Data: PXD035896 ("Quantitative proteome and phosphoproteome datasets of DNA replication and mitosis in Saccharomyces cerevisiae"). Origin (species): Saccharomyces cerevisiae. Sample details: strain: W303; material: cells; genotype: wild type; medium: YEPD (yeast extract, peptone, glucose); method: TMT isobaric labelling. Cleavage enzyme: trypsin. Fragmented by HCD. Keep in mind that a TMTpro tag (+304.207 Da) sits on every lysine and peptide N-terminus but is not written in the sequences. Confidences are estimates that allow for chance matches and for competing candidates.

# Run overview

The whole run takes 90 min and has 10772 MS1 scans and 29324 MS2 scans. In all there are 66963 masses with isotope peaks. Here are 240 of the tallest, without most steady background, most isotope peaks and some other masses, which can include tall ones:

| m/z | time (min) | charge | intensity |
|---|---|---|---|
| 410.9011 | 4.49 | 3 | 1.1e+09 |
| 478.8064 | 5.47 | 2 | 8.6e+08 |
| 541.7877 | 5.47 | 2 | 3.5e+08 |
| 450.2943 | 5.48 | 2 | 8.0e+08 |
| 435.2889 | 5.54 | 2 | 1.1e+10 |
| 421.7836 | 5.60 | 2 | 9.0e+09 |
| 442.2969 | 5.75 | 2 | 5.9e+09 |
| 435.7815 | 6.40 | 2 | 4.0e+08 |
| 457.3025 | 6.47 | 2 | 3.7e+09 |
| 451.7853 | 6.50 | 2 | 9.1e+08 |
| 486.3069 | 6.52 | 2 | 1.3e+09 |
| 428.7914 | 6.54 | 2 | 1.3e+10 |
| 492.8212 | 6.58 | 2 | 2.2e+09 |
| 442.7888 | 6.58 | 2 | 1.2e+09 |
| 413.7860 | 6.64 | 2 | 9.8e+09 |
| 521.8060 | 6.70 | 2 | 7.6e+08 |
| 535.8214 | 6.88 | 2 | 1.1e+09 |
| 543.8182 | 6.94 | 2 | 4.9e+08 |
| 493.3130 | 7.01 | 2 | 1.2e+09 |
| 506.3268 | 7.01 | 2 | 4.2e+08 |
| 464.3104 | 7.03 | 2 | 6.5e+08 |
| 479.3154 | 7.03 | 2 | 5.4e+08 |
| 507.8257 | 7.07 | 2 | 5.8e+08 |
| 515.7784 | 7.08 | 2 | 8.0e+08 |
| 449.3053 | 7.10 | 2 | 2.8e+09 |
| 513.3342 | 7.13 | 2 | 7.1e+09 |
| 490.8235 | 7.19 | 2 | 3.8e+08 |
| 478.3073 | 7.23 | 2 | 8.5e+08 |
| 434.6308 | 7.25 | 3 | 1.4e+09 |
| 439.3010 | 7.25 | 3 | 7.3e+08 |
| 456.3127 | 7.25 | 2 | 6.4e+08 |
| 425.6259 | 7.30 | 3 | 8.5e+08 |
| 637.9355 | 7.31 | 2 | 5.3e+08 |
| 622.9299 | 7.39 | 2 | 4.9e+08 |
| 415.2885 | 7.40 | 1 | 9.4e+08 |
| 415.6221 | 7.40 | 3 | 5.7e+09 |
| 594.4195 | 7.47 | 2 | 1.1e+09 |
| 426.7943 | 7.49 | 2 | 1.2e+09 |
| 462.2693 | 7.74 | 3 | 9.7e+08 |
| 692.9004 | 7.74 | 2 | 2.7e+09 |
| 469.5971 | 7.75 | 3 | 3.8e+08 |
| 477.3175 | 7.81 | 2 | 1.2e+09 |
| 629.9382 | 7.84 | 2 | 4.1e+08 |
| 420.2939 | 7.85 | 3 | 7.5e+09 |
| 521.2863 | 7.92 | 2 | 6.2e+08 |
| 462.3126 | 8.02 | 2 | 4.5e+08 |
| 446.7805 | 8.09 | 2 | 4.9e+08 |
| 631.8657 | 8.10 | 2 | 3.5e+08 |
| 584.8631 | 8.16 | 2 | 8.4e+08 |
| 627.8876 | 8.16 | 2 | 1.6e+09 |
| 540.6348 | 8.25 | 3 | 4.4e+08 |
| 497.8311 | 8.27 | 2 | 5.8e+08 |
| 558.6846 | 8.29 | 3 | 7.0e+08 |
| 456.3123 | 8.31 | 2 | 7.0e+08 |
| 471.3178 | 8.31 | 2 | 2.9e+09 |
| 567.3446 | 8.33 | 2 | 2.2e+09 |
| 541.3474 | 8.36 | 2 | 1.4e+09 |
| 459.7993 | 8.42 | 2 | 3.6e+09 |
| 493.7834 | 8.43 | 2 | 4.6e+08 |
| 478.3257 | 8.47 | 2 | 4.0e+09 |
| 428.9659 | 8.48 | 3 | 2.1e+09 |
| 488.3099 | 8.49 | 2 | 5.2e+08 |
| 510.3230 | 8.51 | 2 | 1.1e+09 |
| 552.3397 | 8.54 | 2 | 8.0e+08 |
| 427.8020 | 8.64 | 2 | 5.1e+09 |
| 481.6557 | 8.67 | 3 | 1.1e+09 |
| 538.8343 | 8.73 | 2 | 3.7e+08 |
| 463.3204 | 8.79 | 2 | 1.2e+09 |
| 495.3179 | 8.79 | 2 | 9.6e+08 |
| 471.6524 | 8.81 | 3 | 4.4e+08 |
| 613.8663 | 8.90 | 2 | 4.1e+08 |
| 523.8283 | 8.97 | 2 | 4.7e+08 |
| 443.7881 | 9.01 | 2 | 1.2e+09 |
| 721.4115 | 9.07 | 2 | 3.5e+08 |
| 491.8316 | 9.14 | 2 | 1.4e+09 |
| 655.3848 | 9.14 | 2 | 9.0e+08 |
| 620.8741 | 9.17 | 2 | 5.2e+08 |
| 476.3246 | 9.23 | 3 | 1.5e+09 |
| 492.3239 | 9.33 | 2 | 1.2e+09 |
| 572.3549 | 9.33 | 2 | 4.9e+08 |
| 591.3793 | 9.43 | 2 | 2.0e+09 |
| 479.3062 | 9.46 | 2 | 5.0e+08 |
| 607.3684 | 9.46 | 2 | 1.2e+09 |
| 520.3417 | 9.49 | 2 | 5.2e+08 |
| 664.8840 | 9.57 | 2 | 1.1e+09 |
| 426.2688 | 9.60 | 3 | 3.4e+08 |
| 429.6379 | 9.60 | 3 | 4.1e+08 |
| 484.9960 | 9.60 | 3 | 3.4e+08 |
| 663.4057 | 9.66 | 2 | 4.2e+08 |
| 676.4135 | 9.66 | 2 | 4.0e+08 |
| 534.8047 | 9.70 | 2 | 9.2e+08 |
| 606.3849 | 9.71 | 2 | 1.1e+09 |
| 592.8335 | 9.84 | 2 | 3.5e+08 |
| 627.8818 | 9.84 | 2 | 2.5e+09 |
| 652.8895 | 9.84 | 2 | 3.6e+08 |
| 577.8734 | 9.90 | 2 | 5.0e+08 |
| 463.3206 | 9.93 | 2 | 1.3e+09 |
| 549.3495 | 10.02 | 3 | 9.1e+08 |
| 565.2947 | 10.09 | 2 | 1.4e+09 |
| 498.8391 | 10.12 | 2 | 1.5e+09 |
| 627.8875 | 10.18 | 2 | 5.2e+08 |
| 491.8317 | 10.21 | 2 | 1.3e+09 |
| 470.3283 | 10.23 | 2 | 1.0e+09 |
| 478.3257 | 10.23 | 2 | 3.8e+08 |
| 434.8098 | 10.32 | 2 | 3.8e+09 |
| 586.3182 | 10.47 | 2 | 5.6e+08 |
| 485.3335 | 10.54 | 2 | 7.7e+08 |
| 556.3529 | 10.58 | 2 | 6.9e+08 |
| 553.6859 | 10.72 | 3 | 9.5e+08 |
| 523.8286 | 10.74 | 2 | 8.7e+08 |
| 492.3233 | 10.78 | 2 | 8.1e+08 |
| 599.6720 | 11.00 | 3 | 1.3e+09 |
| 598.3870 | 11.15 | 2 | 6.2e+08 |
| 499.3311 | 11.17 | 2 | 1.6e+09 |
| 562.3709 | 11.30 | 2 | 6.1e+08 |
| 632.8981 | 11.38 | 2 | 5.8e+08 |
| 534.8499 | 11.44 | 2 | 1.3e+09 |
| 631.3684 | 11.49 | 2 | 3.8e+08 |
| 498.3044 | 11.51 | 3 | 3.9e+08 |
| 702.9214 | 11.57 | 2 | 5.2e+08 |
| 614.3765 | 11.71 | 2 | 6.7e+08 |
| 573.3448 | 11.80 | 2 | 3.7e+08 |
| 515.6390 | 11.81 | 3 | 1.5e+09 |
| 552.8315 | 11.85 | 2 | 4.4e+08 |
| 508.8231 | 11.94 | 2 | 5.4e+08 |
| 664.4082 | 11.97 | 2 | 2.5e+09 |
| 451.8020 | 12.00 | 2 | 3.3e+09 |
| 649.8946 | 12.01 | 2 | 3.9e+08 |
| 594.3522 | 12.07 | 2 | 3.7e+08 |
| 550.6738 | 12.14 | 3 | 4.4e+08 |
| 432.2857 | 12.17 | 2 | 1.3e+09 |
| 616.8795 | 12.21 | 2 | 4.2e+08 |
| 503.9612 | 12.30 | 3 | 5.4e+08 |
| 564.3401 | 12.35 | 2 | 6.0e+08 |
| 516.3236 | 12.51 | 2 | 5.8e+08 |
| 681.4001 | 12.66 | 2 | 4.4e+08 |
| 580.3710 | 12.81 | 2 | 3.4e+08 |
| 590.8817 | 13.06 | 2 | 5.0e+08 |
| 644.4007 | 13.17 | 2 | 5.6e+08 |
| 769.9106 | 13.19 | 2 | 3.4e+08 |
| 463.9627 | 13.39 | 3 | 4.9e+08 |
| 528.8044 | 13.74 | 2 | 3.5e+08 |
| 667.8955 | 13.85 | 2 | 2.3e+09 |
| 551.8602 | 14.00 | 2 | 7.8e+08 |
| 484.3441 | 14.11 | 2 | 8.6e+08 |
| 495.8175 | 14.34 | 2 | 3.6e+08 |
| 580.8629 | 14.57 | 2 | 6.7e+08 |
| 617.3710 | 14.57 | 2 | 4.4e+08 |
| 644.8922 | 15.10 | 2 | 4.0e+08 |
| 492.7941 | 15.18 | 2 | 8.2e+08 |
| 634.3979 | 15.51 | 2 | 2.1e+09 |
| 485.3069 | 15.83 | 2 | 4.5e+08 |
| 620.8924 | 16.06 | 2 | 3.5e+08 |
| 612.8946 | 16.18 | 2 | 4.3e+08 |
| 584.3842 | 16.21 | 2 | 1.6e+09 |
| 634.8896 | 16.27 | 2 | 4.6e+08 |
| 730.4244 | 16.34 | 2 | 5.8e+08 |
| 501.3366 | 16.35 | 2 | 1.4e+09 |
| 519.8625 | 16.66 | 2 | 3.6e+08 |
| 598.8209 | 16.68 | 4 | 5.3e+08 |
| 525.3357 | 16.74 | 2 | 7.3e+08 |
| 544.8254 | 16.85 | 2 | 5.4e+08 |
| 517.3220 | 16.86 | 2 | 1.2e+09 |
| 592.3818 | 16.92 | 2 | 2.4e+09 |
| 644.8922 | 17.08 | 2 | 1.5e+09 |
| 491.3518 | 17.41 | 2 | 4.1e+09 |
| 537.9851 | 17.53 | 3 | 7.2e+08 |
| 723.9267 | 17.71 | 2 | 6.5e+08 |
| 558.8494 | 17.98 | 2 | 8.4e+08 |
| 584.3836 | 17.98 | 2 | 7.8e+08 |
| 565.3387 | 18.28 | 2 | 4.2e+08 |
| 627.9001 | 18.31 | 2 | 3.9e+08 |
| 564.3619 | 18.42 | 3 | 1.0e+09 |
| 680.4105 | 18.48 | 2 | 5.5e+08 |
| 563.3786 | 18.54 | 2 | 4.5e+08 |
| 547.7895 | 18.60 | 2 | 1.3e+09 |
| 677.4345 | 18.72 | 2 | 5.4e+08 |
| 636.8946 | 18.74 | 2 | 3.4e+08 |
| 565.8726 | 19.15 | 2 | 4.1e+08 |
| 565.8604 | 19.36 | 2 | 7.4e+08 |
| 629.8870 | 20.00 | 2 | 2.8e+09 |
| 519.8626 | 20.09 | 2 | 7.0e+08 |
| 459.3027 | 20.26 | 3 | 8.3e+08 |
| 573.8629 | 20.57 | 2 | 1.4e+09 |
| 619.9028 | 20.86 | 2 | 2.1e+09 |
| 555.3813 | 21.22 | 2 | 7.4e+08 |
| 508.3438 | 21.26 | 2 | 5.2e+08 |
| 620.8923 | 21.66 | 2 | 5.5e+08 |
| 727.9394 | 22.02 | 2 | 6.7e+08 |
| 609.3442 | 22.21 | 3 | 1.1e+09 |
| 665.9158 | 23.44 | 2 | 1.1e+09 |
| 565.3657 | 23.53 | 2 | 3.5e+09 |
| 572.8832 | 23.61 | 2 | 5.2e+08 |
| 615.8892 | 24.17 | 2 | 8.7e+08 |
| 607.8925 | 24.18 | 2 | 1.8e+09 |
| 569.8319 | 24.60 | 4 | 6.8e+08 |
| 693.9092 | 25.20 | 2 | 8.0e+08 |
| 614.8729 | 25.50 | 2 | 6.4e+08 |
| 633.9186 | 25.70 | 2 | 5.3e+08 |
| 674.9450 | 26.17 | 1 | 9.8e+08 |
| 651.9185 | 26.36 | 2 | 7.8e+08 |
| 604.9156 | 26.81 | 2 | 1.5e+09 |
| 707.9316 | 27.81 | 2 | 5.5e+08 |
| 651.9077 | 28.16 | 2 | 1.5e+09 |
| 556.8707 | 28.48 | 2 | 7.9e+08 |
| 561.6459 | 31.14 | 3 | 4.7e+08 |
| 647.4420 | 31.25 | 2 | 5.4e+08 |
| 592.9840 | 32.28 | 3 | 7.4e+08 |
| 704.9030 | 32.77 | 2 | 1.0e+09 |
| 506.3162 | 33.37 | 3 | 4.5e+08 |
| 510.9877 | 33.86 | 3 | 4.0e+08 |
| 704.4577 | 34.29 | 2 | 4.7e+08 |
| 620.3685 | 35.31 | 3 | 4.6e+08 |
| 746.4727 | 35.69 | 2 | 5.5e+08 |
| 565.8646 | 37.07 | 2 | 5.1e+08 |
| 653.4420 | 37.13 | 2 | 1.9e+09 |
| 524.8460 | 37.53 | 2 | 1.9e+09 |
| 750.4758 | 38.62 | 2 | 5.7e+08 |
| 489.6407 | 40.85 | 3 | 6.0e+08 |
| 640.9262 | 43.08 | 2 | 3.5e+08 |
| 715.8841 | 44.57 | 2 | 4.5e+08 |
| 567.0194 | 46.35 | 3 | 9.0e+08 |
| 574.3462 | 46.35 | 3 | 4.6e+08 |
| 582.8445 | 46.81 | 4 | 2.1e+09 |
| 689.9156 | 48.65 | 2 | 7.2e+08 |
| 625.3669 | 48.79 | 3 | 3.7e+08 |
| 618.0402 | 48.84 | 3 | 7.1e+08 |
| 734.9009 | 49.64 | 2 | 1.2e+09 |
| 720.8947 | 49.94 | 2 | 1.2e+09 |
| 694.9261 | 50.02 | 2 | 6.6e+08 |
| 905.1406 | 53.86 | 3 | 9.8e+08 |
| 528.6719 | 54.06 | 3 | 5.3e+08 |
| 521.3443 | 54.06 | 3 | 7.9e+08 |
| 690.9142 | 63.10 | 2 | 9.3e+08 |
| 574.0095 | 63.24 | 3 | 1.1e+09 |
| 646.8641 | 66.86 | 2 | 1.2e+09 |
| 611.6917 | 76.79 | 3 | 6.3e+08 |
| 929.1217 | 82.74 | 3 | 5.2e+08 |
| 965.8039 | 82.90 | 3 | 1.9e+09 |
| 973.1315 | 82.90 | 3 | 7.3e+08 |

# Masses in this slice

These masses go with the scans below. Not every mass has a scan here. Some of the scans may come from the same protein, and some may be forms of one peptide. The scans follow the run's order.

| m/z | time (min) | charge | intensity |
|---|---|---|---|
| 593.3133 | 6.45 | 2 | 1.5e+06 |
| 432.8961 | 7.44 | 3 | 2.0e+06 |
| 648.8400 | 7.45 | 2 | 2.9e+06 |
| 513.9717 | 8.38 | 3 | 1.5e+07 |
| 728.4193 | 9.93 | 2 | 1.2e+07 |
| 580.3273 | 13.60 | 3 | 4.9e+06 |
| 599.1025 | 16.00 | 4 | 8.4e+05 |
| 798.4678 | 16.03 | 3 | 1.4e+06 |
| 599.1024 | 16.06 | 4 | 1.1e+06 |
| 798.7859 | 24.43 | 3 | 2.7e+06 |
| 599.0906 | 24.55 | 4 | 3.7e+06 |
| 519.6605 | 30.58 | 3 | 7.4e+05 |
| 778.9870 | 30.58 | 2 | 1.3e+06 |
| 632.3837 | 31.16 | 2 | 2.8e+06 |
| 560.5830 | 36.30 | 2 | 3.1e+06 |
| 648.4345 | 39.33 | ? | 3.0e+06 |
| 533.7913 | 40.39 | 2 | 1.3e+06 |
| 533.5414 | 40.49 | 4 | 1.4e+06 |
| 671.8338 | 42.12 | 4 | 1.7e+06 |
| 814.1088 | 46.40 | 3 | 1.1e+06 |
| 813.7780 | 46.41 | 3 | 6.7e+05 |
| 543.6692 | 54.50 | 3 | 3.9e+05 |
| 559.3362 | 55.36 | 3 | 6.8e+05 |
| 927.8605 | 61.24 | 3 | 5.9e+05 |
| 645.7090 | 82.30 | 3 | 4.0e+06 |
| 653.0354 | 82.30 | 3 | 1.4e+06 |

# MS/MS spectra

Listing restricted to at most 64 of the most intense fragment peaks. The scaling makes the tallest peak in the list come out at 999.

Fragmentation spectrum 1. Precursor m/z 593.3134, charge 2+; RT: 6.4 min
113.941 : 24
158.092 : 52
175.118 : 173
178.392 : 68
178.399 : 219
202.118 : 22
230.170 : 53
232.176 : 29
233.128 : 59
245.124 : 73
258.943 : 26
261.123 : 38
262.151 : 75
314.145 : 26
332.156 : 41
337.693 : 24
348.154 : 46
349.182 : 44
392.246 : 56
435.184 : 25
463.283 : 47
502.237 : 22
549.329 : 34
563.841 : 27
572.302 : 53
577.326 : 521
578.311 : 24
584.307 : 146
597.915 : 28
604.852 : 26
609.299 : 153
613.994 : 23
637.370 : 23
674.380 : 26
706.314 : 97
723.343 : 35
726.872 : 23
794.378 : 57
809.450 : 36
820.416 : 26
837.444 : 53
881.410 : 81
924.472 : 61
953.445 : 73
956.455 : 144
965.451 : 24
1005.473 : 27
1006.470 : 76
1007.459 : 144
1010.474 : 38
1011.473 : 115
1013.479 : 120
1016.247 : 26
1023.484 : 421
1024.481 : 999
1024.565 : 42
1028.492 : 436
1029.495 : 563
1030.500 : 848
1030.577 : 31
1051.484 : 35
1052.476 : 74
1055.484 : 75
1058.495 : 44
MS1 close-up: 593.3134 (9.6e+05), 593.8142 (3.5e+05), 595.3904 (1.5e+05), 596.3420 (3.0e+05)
Ranked matches: {"SANPYSSR": "99%"}
Peak assignments:
ion	m/z
y1-NH3+	158.092
y1+	175.118
y2-NH3+	245.124
y2+	262.151
y3-NH3+	332.156
internal PYS	348.154
y3+	349.182
b1+	392.246
internal PYSS	435.184
b2+	463.283
a3+	549.329
b3+	577.326
prec-H2O++	584.307
y5+	609.299
b4+	674.380
y6-NH3+	706.314
y6+	723.343
y7+	794.378
a5+	809.450
b5-NH3+	820.416
b5+	837.444
b6+	924.472

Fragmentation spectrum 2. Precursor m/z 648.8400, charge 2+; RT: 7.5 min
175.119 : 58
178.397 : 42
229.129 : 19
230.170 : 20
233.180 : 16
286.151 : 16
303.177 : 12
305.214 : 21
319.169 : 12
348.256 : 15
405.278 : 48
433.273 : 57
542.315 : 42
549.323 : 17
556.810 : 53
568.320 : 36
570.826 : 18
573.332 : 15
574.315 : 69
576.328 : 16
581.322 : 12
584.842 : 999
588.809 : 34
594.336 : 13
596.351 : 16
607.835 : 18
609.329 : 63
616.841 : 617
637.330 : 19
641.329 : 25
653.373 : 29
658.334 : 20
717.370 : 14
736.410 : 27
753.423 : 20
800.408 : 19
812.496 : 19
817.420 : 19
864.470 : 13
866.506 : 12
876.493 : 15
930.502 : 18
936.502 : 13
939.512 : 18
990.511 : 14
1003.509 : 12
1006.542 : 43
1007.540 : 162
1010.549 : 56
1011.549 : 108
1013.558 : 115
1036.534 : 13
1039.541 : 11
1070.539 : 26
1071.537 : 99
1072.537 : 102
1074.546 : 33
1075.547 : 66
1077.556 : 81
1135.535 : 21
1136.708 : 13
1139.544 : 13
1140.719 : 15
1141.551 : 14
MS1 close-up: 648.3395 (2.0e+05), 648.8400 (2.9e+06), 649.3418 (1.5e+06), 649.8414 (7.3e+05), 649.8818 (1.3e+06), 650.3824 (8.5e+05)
Ranked matches: {"QM(+15.99)GPM(+15.99)IQR": "90%"}
Peak assignments:
ion	m/z
y1+	175.119
y2-NH3+	286.151
y2+	303.177
intact tag	305.214
a1+	405.278
b1+	433.273
b3-CH4SO+	573.332
y5-CH4SO+	596.351
a3+	609.329
prec-CH4SO++	616.841
b3+	637.330
y6-CH4SO+	653.373
y6+	717.370
y7-CH4SO+	800.408
b5-CH4SO+	817.420
b6-CH4SO+	930.502

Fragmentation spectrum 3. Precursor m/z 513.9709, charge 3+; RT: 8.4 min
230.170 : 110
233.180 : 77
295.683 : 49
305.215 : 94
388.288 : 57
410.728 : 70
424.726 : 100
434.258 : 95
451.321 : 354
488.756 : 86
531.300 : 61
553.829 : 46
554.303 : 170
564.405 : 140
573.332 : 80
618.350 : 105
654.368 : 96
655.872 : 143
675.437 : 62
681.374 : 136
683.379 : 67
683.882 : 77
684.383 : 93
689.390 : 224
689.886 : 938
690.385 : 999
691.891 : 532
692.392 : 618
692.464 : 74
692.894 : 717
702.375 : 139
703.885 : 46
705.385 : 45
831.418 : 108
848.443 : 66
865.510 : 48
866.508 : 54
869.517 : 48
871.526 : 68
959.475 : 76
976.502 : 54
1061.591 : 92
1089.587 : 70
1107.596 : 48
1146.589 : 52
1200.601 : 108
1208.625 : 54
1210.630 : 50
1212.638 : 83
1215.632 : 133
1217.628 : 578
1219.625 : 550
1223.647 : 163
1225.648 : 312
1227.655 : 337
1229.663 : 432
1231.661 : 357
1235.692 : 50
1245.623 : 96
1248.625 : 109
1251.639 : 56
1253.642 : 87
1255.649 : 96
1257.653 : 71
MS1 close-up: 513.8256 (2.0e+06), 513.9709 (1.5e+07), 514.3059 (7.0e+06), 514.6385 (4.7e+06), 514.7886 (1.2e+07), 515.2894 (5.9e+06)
Ranked matches: {"EREEQLK": "90%"}
Peak assignments:
ion	m/z
b2++	295.683
intact tag	305.215
b4++	424.726
b1+	434.258
y1+	451.321
b5++	488.756
y6++	553.829
y2+	564.405
b2-NH3+	573.332
y3-NH3+	675.437
y3+	692.464
b3-NH3+	702.375
b4-NH3+	831.418
b4+	848.443
b5-NH3+	959.475
b5+	976.502
a6+	1061.591
b6+	1089.587

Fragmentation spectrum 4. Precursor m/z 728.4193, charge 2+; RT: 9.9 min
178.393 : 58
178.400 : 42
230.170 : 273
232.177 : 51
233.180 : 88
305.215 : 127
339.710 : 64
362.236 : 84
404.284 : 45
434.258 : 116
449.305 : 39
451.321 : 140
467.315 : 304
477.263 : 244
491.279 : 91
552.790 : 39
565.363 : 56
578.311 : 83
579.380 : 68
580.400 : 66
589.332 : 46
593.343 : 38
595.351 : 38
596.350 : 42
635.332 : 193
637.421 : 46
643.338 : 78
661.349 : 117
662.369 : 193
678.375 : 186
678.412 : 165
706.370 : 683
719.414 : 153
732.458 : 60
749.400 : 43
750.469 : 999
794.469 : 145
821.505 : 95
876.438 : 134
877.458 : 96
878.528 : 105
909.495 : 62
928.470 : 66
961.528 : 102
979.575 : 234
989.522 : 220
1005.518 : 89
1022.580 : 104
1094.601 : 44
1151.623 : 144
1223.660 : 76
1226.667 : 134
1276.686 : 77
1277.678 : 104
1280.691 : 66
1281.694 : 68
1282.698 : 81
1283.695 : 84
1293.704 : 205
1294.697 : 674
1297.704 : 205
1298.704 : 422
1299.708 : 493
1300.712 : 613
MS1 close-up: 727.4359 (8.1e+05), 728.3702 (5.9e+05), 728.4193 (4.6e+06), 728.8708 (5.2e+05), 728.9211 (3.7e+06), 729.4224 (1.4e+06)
Ranked matches: {"ELDSQQK": "90%"}
Peak assignments:
ion	m/z
intact tag	305.215
b1+	434.258
y1+	451.321
y2+	579.380
b3+	662.369
prec-H2O++	719.414
b4+	749.400
y4+	794.469
b5+	877.458
y5+	909.495
b6+	1005.518
y6+	1022.580

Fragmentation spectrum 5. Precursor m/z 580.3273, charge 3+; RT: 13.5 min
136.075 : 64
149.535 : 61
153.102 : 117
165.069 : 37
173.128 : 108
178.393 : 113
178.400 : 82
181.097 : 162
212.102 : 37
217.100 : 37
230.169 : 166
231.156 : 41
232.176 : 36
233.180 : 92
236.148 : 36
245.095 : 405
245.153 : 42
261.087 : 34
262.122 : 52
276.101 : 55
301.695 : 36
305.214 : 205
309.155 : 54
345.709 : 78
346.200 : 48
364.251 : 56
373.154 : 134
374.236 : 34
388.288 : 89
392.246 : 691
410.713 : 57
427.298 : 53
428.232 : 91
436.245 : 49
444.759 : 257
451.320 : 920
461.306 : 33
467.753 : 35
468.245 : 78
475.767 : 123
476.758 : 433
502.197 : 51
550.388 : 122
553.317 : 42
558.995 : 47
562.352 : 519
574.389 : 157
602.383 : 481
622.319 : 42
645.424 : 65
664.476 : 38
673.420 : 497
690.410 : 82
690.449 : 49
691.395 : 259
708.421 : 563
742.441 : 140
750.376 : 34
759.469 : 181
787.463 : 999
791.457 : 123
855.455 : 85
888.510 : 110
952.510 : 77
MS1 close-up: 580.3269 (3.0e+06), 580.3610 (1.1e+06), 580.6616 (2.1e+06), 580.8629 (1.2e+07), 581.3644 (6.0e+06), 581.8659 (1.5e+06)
Ranked matches: {"SPLANPM(+15.99)QEK": "99%"}
Peak assignments:
ion	m/z
internal NP	212.102
internal PM(+15.99)-CO	217.100
internal PM(+15.99)	245.095
internal M(+15.99)Q	276.101
intact tag	305.214
y3-H2O++	345.709
y3-NH3++	346.200
a1+	364.251
internal PM(+15.99)Q	373.154
b1+	392.246
y4++	428.232
y5-CH4SO++	444.759
y1+	451.320
a2+	461.306
y5-H2O++	467.753
y5-NH3++	468.245
y5++	476.758
internal PM(+15.99)QE	502.197
prec-CH4SO+++	558.995
y2-H2O+	562.352
a3+	574.389
b3+	602.383
a4+	645.424
b4+	673.420
y3-H2O+	690.410
y3-NH3+	691.395
y3+	708.421
a5+	759.469
b5+	787.463
y4-CH4SO+	791.457
y4+	855.455
y5-CH4SO+	888.510
y5+	952.510

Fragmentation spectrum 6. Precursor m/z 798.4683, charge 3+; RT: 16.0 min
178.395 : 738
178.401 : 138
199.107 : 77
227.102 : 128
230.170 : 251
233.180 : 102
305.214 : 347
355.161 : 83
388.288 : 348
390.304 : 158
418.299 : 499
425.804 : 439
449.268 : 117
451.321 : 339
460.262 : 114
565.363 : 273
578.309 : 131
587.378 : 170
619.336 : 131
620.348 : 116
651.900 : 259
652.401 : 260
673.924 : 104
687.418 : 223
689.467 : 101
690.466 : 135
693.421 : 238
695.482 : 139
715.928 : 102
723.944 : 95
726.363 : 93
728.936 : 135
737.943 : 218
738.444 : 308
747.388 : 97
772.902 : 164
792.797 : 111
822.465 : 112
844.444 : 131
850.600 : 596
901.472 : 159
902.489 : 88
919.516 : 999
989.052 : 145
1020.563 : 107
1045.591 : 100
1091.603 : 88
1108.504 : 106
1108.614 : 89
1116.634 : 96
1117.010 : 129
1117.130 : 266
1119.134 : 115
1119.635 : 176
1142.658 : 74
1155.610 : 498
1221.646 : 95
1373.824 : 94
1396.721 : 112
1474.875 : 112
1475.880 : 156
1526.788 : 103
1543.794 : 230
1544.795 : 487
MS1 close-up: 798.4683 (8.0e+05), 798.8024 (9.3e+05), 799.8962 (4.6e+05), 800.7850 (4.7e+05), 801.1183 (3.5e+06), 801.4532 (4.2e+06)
Ranked matches: {"IKPPEEATPEQNK": "99%"}
Peak assignments:
ion	m/z
internal TP	199.107
internal PE	227.102
intact tag	305.214
internal PEQ	355.161
a1+	390.304
b1+	418.299
b2++	425.804
y1+	451.321
y5++	460.262
y2+	565.363
b5++	587.378
b6++	651.900
b6++ isotope	652.401
b7++	687.418
y3+	693.421
b8-H2O++	728.936
b8++	737.943
b8++ isotope	738.444
prec-NH3+++	792.797
y4+	822.465
b2+	850.600
y5-NH3+	902.489
y5+	919.516
y6+	1020.563
y7+	1091.603
b7+	1373.824
b8+	1474.875
b8+ isotope	1475.880
y11+	1543.794

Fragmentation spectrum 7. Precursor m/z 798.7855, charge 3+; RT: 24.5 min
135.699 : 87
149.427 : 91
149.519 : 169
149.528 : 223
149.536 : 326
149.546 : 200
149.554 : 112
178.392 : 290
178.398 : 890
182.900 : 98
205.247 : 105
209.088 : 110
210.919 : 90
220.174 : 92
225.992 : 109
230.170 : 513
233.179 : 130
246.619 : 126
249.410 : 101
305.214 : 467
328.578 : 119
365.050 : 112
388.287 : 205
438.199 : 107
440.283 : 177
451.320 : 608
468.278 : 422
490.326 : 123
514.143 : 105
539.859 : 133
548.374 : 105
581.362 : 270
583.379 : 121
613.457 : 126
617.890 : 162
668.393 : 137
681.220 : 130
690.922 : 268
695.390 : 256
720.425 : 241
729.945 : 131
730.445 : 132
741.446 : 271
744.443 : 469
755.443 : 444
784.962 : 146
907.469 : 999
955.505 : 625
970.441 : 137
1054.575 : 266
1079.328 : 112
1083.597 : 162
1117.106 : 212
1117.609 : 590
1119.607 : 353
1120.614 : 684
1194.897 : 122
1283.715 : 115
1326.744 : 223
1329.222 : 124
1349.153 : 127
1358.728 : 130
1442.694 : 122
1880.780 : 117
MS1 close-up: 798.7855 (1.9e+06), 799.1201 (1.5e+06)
Ranked matches: {"YLSTADVKPDEDK with an M+1 precursor": "99%"}
Peak assignments:
ion	m/z
intact tag	305.214
a1+	440.283
y1+	451.320
b1+	468.278
b2+	581.362
b3+	668.393
y3+	695.390
y5+	907.469
b6+	955.505
b7+	1054.575

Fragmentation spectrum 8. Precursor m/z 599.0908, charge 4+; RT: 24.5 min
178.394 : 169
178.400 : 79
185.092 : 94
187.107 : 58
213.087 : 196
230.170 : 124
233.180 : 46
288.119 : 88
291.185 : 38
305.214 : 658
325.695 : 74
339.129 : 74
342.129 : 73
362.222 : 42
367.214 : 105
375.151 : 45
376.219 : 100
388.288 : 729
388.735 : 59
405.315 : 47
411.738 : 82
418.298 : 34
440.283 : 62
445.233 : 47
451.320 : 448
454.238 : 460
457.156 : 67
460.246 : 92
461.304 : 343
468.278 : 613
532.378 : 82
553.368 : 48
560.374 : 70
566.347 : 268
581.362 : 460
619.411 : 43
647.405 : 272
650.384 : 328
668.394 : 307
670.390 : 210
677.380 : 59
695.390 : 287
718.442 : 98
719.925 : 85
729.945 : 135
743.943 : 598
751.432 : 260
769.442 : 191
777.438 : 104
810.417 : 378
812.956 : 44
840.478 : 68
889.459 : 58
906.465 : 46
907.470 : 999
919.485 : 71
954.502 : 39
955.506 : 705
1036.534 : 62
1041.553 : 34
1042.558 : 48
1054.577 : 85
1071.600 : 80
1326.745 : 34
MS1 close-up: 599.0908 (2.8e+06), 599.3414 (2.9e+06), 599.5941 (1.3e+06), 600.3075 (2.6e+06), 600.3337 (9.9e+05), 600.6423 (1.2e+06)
Ranked matches: {"YLSTADVKPDEDK": "99%"}
Peak assignments:
ion	m/z
internal PD-CO	185.092
internal PD	213.087
internal TAD	288.119
intact tag	305.214
internal PDE	342.129
internal STAD	375.151
a1+	440.283
y5-H2O++	445.233
y1+	451.320
y5++	454.238
internal PDED	457.156
b1+	468.278
internal VK	532.378
a2+	553.368
y2+	566.347
b2+	581.362
internal DVK	647.405
b3-H2O+	650.384
b3+	668.394
y6++	670.390
y3-H2O+	677.380
y3+	695.390
internal ADVK	718.442
y7++	719.925
b8++	743.943
b4-H2O+	751.432
b4+	769.442
y8++	777.438
y4+	810.417
y9++	812.956
b5+	840.478
y5-H2O+	889.459
y5+	907.470
b6+	955.506
b7+	1054.577

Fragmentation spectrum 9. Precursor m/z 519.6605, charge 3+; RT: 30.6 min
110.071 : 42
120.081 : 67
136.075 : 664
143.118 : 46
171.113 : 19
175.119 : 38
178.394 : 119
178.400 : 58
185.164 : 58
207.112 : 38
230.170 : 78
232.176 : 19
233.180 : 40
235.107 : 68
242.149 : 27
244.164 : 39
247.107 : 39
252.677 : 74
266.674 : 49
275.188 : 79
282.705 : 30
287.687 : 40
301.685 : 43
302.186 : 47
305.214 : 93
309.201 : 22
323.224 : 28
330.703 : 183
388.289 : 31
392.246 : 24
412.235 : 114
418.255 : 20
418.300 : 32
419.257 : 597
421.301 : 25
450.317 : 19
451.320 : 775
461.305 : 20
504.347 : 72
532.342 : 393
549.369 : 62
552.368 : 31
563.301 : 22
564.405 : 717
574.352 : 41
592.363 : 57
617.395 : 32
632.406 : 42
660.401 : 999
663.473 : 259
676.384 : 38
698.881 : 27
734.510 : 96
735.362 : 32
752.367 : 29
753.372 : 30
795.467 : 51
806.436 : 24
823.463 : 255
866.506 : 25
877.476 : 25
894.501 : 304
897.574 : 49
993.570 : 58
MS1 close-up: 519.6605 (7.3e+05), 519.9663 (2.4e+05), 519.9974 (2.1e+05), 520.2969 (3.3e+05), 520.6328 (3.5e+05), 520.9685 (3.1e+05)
Ranked matches: {"NIQYAVIK": "99%"}
Peak assignments:
ion	m/z
imm(Y)	136.075
internal AV-CO	143.118
internal AV	171.113
internal YA-CO	207.112
internal YA	235.107
internal IQ	242.149
y2++	282.705
intact tag	305.214
b1+	419.257
y1+	451.320
a2+	504.347
b2+	532.342
y2+	564.405
a3+	632.406
b3+	660.401
y3+	663.473
y4+	734.510
a4+	795.467
b4-NH3+	806.436
b4+	823.463
a5+	866.506
b5-NH3+	877.476
b5+	894.501
y5+	897.574
b6+	993.570

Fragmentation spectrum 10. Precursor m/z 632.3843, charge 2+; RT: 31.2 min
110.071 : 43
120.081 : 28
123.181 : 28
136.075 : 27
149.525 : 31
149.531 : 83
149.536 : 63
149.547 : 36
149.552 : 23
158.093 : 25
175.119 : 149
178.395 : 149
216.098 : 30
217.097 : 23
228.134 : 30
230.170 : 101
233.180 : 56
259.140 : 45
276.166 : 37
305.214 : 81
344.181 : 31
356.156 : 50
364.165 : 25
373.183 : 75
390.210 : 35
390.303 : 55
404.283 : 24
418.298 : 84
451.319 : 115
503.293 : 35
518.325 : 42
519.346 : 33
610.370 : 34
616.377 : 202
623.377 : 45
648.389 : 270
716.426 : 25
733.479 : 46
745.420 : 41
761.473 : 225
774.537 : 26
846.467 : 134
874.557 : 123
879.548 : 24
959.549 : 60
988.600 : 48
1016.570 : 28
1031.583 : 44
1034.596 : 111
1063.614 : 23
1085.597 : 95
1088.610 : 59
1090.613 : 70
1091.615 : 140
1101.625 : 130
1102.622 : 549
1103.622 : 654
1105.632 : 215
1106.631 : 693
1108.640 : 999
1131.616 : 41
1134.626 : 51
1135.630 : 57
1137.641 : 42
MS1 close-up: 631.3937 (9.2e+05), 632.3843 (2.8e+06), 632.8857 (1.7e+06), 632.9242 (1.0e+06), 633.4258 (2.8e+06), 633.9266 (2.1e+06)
Ranked matches: {"LTEIINTR": "99%"}
Peak assignments:
ion	m/z
y1-NH3+	158.093
y1+	175.119
y2-NH3+	259.140
y2+	276.166
intact tag	305.214
internal TEI	344.181
y3-NH3+	373.183
y3+	390.210
a1+	390.303
b1+	418.298
y4+	503.293
b2+	519.346
y5+	616.377
prec-H2O++	623.377
b3+	648.389
a4+	733.479
y6+	745.420
b4+	761.473
y7+	846.467
b5+	874.557
b6+	988.600

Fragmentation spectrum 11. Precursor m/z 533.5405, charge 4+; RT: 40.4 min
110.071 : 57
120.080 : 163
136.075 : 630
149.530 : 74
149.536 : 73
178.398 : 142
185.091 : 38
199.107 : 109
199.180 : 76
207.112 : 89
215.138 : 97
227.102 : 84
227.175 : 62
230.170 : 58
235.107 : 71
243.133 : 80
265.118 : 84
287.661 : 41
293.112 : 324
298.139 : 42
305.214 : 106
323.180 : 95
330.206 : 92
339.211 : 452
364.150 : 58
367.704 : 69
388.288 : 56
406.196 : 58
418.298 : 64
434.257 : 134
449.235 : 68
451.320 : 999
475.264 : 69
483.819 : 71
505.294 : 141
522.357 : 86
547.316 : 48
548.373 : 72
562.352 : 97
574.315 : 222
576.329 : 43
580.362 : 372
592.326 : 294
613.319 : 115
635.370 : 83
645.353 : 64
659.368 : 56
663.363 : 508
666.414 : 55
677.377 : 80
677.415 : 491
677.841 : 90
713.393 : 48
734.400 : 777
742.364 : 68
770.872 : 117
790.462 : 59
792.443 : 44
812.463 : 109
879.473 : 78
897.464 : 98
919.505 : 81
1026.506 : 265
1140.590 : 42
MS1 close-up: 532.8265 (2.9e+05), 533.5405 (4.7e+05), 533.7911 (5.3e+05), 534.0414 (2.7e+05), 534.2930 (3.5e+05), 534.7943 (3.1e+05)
Ranked matches: {"EASAAYEILSDPEK": "99%"}
Peak assignments:
ion	m/z
imm(Y)	136.075
internal PE-CO	199.107
internal IL-CO	199.180
internal AY-CO	207.112
internal EI-CO	215.138
internal PE	227.102
internal IL	227.175
internal AY	235.107
internal EI	243.133
internal YE-CO	265.118
internal YE	293.112
intact tag	305.214
y3-H2O++	330.206
y3++	339.211
internal AYE	364.150
internal YEI	406.196
b1+	434.257
y1+	451.320
b2+	505.294
y2-H2O+	562.352
b3-H2O+	574.315
y2+	580.362
b3+	592.326
a4+	635.370
b4-H2O+	645.353
b4+	663.363
y3+	677.415
b5+	734.400
y4+	792.443
y5+	879.473
b6+	897.464
b7+	1026.506

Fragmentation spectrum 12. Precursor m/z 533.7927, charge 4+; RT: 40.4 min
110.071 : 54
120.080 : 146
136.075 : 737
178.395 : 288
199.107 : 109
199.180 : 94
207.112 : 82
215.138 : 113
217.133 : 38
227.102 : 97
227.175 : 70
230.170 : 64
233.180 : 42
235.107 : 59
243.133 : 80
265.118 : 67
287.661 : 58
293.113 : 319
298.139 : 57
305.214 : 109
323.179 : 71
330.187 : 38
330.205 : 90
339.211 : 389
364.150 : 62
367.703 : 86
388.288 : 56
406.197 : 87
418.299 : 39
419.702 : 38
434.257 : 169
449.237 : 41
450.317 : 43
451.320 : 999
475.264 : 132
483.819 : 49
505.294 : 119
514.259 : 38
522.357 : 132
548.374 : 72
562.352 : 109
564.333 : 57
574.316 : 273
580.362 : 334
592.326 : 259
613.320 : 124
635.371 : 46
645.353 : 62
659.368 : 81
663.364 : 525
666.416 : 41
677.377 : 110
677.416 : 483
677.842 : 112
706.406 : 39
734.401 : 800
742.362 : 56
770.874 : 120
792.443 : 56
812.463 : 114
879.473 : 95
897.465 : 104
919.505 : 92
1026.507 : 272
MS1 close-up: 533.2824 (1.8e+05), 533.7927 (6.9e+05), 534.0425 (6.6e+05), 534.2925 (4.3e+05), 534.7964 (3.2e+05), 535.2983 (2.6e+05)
Ranked matches: {"EASAAYEILSDPEK with an M+1 precursor": "99%"}
Peak assignments:
ion	m/z
imm(Y)	136.075
internal PE-CO	199.107
internal IL-CO	199.180
internal AY-CO	207.112
internal EI-CO	215.138
internal PE	227.102
internal IL	227.175
internal AY	235.107
internal EI	243.133
internal YE-CO	265.118
internal YE	293.113
intact tag	305.214
y3-H2O++	330.205
y3++	339.211
internal AYE	364.150
internal YEI	406.197
b1+	434.257
y1+	451.320
b2+	505.294
y2-H2O+	562.352
a3+	564.333
b3-H2O+	574.316
y2+	580.362
b3+	592.326
a4+	635.371
b4-H2O+	645.353
b4+	663.364
y3+	677.416
a5+	706.406
b5+	734.401
y4+	792.443
y5+	879.473
b6+	897.465
b7+	1026.507

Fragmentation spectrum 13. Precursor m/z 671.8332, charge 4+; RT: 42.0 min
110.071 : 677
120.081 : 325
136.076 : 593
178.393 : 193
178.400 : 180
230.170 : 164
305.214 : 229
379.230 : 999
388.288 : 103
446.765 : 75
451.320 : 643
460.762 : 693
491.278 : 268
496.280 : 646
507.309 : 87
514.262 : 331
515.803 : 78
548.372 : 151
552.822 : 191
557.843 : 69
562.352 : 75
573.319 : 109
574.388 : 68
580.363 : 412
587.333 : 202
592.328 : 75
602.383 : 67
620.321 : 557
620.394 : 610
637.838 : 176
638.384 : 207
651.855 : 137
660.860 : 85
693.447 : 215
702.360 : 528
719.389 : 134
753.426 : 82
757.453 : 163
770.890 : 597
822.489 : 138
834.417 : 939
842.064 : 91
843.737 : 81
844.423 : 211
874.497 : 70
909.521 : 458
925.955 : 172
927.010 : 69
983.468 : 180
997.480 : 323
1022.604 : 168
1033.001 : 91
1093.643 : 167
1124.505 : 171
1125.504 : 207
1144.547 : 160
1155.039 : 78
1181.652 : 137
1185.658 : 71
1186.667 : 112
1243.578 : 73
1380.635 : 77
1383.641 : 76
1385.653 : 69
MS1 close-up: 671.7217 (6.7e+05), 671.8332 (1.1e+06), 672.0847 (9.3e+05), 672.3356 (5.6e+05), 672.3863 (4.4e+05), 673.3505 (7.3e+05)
Ranked matches: {"ADEVDYFHEEDRFFEK": "99%"}
Peak assignments:
ion	m/z
imm(H)	110.071
imm(F)	120.081
imm(Y)	136.076
intact tag	305.214
y1+	451.320
b2+	491.278
y9+++	514.262
y5++	515.803
y2-H2O+	562.352
y6++	573.319
y2+	580.363
a3+	592.328
b3+	620.321
y7++	637.838
y8++	702.360
b4+	719.389
y9++	770.890
b5+	834.417
y10++	844.423
y4+	874.497
y11++	925.955
y12++	983.468
b6+	997.480
y13++	1033.001
b7+	1144.547
y15++	1155.039

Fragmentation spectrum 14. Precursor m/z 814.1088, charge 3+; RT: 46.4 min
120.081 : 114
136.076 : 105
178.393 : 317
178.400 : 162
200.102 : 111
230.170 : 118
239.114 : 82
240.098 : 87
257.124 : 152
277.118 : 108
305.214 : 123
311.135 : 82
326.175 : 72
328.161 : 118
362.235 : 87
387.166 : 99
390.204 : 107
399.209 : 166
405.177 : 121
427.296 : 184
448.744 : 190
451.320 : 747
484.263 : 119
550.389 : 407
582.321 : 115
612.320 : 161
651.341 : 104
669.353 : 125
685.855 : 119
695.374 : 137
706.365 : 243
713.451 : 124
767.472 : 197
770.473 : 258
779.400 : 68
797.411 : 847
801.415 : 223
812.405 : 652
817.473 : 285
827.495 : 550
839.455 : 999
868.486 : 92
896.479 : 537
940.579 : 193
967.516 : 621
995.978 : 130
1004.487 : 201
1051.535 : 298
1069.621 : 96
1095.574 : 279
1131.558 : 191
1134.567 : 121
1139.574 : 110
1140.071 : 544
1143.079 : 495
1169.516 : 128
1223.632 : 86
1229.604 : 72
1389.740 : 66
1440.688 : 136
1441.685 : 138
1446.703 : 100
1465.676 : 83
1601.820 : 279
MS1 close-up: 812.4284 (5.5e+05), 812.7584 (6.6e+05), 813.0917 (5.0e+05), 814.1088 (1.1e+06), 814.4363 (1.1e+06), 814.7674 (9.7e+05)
Ranked matches: {"GYGSQVAQQFEIGGYVK with an M+1 precursor": "99%"}
Peak assignments:
ion	m/z
imm(F)	120.081
imm(Y)	136.076
intact tag	305.214
internal AQQ	328.161
b1+	362.235
internal QFE-H2O	387.166
internal FEI	390.204
internal QFE	405.177
y1+	451.320
y2+	550.389
b3+	582.321
b4-H2O+	651.341
b4+	669.353
y3+	713.451
y4+	770.473
b5-H2O+	779.400
b5+	797.411
y5+	827.495
a6+	868.486
b6+	896.479
y6+	940.579
b7+	967.516
y7+	1069.621
b8+	1095.574
b9+	1223.632

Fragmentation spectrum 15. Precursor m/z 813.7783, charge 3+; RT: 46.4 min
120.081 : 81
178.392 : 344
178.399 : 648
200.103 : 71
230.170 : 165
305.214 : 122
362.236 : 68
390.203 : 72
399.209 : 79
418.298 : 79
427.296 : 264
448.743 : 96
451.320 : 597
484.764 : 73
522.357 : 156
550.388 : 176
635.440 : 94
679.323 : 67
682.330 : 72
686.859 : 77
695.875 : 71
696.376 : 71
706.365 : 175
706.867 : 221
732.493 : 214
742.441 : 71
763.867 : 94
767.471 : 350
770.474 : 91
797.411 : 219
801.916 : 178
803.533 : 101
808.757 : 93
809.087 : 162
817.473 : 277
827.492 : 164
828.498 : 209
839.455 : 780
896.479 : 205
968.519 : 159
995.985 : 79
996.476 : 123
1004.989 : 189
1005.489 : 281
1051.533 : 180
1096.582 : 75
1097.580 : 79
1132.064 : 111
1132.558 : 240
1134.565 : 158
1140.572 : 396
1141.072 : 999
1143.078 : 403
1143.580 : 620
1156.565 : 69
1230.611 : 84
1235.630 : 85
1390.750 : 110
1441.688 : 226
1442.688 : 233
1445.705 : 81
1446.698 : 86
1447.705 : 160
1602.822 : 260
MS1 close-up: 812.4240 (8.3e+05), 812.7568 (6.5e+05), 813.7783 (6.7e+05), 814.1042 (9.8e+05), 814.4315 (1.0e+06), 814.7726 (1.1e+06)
Ranked matches: {"GYGSQVAQQFEIGGYVK": "90%"}
Peak assignments:
ion	m/z
imm(F)	120.081
intact tag	305.214
b1+	362.236
y1+	451.320
y2+	550.388
y4+	770.474
b5+	797.411
y5+	827.492
b6+	896.479

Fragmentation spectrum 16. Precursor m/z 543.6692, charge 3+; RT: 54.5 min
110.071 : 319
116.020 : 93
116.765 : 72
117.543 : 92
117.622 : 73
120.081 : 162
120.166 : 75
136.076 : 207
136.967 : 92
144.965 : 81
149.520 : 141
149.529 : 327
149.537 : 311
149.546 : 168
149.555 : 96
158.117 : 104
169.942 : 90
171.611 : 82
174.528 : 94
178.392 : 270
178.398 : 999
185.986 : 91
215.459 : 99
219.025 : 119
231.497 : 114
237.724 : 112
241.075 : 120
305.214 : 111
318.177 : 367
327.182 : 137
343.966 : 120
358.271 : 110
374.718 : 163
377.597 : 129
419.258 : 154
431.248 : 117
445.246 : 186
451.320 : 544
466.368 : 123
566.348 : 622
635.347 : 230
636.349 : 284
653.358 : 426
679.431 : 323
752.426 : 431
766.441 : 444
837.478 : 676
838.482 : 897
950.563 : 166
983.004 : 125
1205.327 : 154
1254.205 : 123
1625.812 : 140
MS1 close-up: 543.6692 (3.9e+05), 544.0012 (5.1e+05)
Ranked matches: {"NFSLAIIDK": "95%"}
Peak assignments:
ion	m/z
imm(F)	120.081
intact tag	305.214
b1+	419.258
y1+	451.320
y2+	566.348
b3-H2O+	635.347
b3+	653.358
y3+	679.431
b4+	766.441
b5+	837.478
b6+	950.563

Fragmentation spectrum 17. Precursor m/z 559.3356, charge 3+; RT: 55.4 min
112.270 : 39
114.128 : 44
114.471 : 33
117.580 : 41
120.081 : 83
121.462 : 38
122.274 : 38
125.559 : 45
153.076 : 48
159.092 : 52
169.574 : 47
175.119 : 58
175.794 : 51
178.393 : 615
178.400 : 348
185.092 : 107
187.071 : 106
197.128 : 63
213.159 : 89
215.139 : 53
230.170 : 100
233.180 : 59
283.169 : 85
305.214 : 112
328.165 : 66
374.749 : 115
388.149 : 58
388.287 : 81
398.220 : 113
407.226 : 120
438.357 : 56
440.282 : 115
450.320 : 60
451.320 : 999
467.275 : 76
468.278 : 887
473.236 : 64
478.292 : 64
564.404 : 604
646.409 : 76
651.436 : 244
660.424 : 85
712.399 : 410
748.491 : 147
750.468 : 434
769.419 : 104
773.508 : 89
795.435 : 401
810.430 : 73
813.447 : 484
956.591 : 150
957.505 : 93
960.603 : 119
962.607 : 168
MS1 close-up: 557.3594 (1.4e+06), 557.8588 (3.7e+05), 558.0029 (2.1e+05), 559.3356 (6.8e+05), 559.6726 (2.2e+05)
Ranked matches: {"YPFTIGELK": "95%"}
Peak assignments:
ion	m/z
imm(F)	120.081
internal GE	187.071
internal TI-H2O	197.128
internal TI	215.139
intact tag	305.214
a1+	440.282
y1+	451.320
b1+	468.278
y2+	564.404
b3+	712.399
y4+	750.468
b4-H2O+	795.435
b4+	813.447

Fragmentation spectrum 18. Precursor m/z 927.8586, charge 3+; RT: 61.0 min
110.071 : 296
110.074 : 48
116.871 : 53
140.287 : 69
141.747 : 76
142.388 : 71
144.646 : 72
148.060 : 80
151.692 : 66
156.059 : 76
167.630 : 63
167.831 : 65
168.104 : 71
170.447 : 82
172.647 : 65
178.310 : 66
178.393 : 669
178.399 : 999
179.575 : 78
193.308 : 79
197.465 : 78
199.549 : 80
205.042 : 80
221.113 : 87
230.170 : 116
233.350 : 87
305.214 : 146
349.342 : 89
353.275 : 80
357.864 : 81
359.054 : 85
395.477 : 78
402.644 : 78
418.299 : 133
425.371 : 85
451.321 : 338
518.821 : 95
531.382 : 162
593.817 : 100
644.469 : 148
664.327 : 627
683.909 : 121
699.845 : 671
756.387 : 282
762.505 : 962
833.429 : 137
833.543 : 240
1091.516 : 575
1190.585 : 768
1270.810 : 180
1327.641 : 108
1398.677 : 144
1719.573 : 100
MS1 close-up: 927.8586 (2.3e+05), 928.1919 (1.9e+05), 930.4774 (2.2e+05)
Ranked matches: {"ENDGIEEVHAIPLNIAPTLK": "90%"}
Peak assignments:
ion	m/z
imm(H)	110.071
intact tag	305.214
y1+	451.321
b9++	664.327
b10++	699.845
b11++	756.387
y4+	762.505
b5+	833.429
y5+	833.543
b7+	1091.516
b8+	1190.585
y9+	1270.810
b9+	1327.641
b10+	1398.677

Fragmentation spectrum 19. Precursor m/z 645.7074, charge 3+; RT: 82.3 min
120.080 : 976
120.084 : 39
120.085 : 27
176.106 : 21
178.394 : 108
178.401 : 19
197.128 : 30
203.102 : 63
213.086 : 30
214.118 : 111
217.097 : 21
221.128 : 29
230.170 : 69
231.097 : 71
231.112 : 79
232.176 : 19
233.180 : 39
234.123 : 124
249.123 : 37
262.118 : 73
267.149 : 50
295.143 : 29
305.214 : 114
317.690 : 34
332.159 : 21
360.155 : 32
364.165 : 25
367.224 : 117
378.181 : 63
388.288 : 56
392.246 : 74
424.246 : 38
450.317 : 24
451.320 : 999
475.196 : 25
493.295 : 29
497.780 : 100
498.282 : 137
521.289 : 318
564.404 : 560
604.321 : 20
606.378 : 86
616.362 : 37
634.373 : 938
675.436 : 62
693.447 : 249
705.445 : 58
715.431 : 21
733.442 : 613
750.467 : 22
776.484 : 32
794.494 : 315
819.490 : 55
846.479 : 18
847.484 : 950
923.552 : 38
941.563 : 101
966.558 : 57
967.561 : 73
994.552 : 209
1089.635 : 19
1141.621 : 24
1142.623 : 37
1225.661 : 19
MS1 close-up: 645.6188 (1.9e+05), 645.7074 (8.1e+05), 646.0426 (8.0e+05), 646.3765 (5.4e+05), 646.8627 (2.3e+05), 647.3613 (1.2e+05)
Ranked matches: {"SELVNFFTELK": "99%"}
Peak assignments:
ion	m/z
imm(F)	120.080
internal TE-CO	203.102
internal TE-H2O	213.086
internal VN	214.118
internal FT-CO	221.128
internal TE	231.097
internal FT-H2O	231.112
internal NF-CO	234.123
internal FT	249.123
internal NF	262.118
internal FF-CO	267.149
internal FF	295.143
intact tag	305.214
b1+	392.246
y1+	451.320
a2+	493.295
b2+	521.289
y2+	564.404
a3+	606.378
b3-H2O+	616.362
b3+	634.373
y3-H2O+	675.436
y3+	693.447
a4+	705.445
b4-H2O+	715.431
b4+	733.442
y4-H2O+	776.484
y4+	794.494
a5+	819.490
b5+	847.484
y5-H2O+	923.552
y5+	941.563
a6+	966.558
b6+	994.552
b7+	1141.621

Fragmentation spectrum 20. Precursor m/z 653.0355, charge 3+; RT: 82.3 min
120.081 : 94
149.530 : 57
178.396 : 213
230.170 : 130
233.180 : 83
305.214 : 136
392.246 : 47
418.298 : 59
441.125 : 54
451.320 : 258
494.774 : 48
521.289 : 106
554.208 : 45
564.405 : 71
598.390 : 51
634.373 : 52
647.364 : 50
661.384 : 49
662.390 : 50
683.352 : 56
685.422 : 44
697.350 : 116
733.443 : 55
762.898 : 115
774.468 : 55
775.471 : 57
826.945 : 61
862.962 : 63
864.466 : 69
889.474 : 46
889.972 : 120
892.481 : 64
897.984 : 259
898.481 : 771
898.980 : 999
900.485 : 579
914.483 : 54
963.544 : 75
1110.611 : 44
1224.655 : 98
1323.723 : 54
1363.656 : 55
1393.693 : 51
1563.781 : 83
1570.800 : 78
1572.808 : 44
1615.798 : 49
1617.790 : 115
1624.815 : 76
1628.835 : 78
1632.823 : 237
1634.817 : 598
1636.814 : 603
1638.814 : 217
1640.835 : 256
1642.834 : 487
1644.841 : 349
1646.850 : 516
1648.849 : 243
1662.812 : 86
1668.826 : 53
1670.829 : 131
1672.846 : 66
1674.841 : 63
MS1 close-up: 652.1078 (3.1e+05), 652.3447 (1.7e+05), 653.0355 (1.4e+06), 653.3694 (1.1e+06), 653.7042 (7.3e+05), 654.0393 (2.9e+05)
Ranked matches: {"SELVNFFTELK with a sodium ion in place of a proton (+21.982 Da) (unlocalised)": "40%"}
Peak assignments:
ion	m/z
imm(F)	120.081
intact tag	305.214
b1+	392.246
y1+	451.320
b2+	521.289
y2+	564.405
b3+	634.373
prec-NH3+++	647.364
b4+	733.443
y5+	963.544
y6+	1110.611
y7+	1224.655
y8+	1323.723
b9+	1393.693

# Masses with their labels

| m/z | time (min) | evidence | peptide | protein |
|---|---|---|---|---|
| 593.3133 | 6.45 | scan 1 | SANPYSSR | SEC9 |
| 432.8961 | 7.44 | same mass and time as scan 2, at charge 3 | QM(+15.99)GPM(+15.99)IQR | YDJ1 |
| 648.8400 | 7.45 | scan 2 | QM(+15.99)GPM(+15.99)IQR | YDJ1 |
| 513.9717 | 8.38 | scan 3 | EREEQLK | SEC9 |
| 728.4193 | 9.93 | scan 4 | ELDSQQK | SEC9 |
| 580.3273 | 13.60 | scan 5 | SPLANPM(+15.99)QEK | SEC9 |
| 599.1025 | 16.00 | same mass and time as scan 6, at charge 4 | IKPPEEATPEQNK | SEC9 |
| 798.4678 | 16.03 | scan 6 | IKPPEEATPEQNK | SEC9 |
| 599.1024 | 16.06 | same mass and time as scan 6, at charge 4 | IKPPEEATPEQNK | SEC9 |
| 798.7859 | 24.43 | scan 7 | YLSTADVKPDEDK with an M+1 precursor | APE2 |
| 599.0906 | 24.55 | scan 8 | YLSTADVKPDEDK | APE2 |
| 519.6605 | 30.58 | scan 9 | NIQYAVIK | RFA2 |
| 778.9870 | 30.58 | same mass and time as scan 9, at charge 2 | NIQYAVIK | RFA2 |
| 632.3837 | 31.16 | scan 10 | LTEIINTR | GPD1 |
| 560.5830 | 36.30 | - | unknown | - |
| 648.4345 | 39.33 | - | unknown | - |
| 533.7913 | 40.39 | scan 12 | EASAAYEILSDPEK with an M+1 precursor | YDJ1 |
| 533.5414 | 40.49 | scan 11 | EASAAYEILSDPEK | YDJ1 |
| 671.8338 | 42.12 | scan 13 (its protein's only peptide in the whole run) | ADEVDYFHEEDRFFEK | BCP1 (rests on one peptide) |
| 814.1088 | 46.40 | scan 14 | GYGSQVAQQFEIGGYVK with an M+1 precursor | RFA2 |
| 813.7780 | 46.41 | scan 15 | GYGSQVAQQFEIGGYVK | RFA2 |
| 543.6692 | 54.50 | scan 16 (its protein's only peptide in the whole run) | NFSLAIIDK | PRE4 (rests on one peptide) |
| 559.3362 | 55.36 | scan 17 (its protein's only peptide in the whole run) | YPFTIGELK | GUT2 (rests on one peptide) |
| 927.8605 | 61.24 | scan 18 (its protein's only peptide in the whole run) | ENDGIEEVHAIPLNIAPTLK | FZO1 (rests on one peptide) |
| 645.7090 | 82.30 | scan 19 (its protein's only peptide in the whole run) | SELVNFFTELK | ATG19 (rests on one peptide) |
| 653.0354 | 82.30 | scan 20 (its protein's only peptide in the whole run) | SELVNFFTELK + a sodium ion in place of a proton (+21.982 Da) (site open) (only a guess) | ATG19, if the peptide is right (rests on one peptide) |

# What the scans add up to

- Scans 1, 3, 4, 5 and 6: 5 peptides of Protein transport protein SEC9 (SEC9, P40357). These scans cover residues 9-21, 220-229, 280-287, 520-526 and 618-624 of its 651 residues.
- Scans 2, 11 and 12: 2 peptides of Mitochondrial protein import protein MAS5 (YDJ1, P25491). These scans cover residues 49-62 and 173-180 of its 409 residues.
- Scans 9, 14 and 15: 2 peptides of Replication factor A protein 2 (RFA2, P26754). These scans cover residues 119-135 and 148-155 of its 273 residues.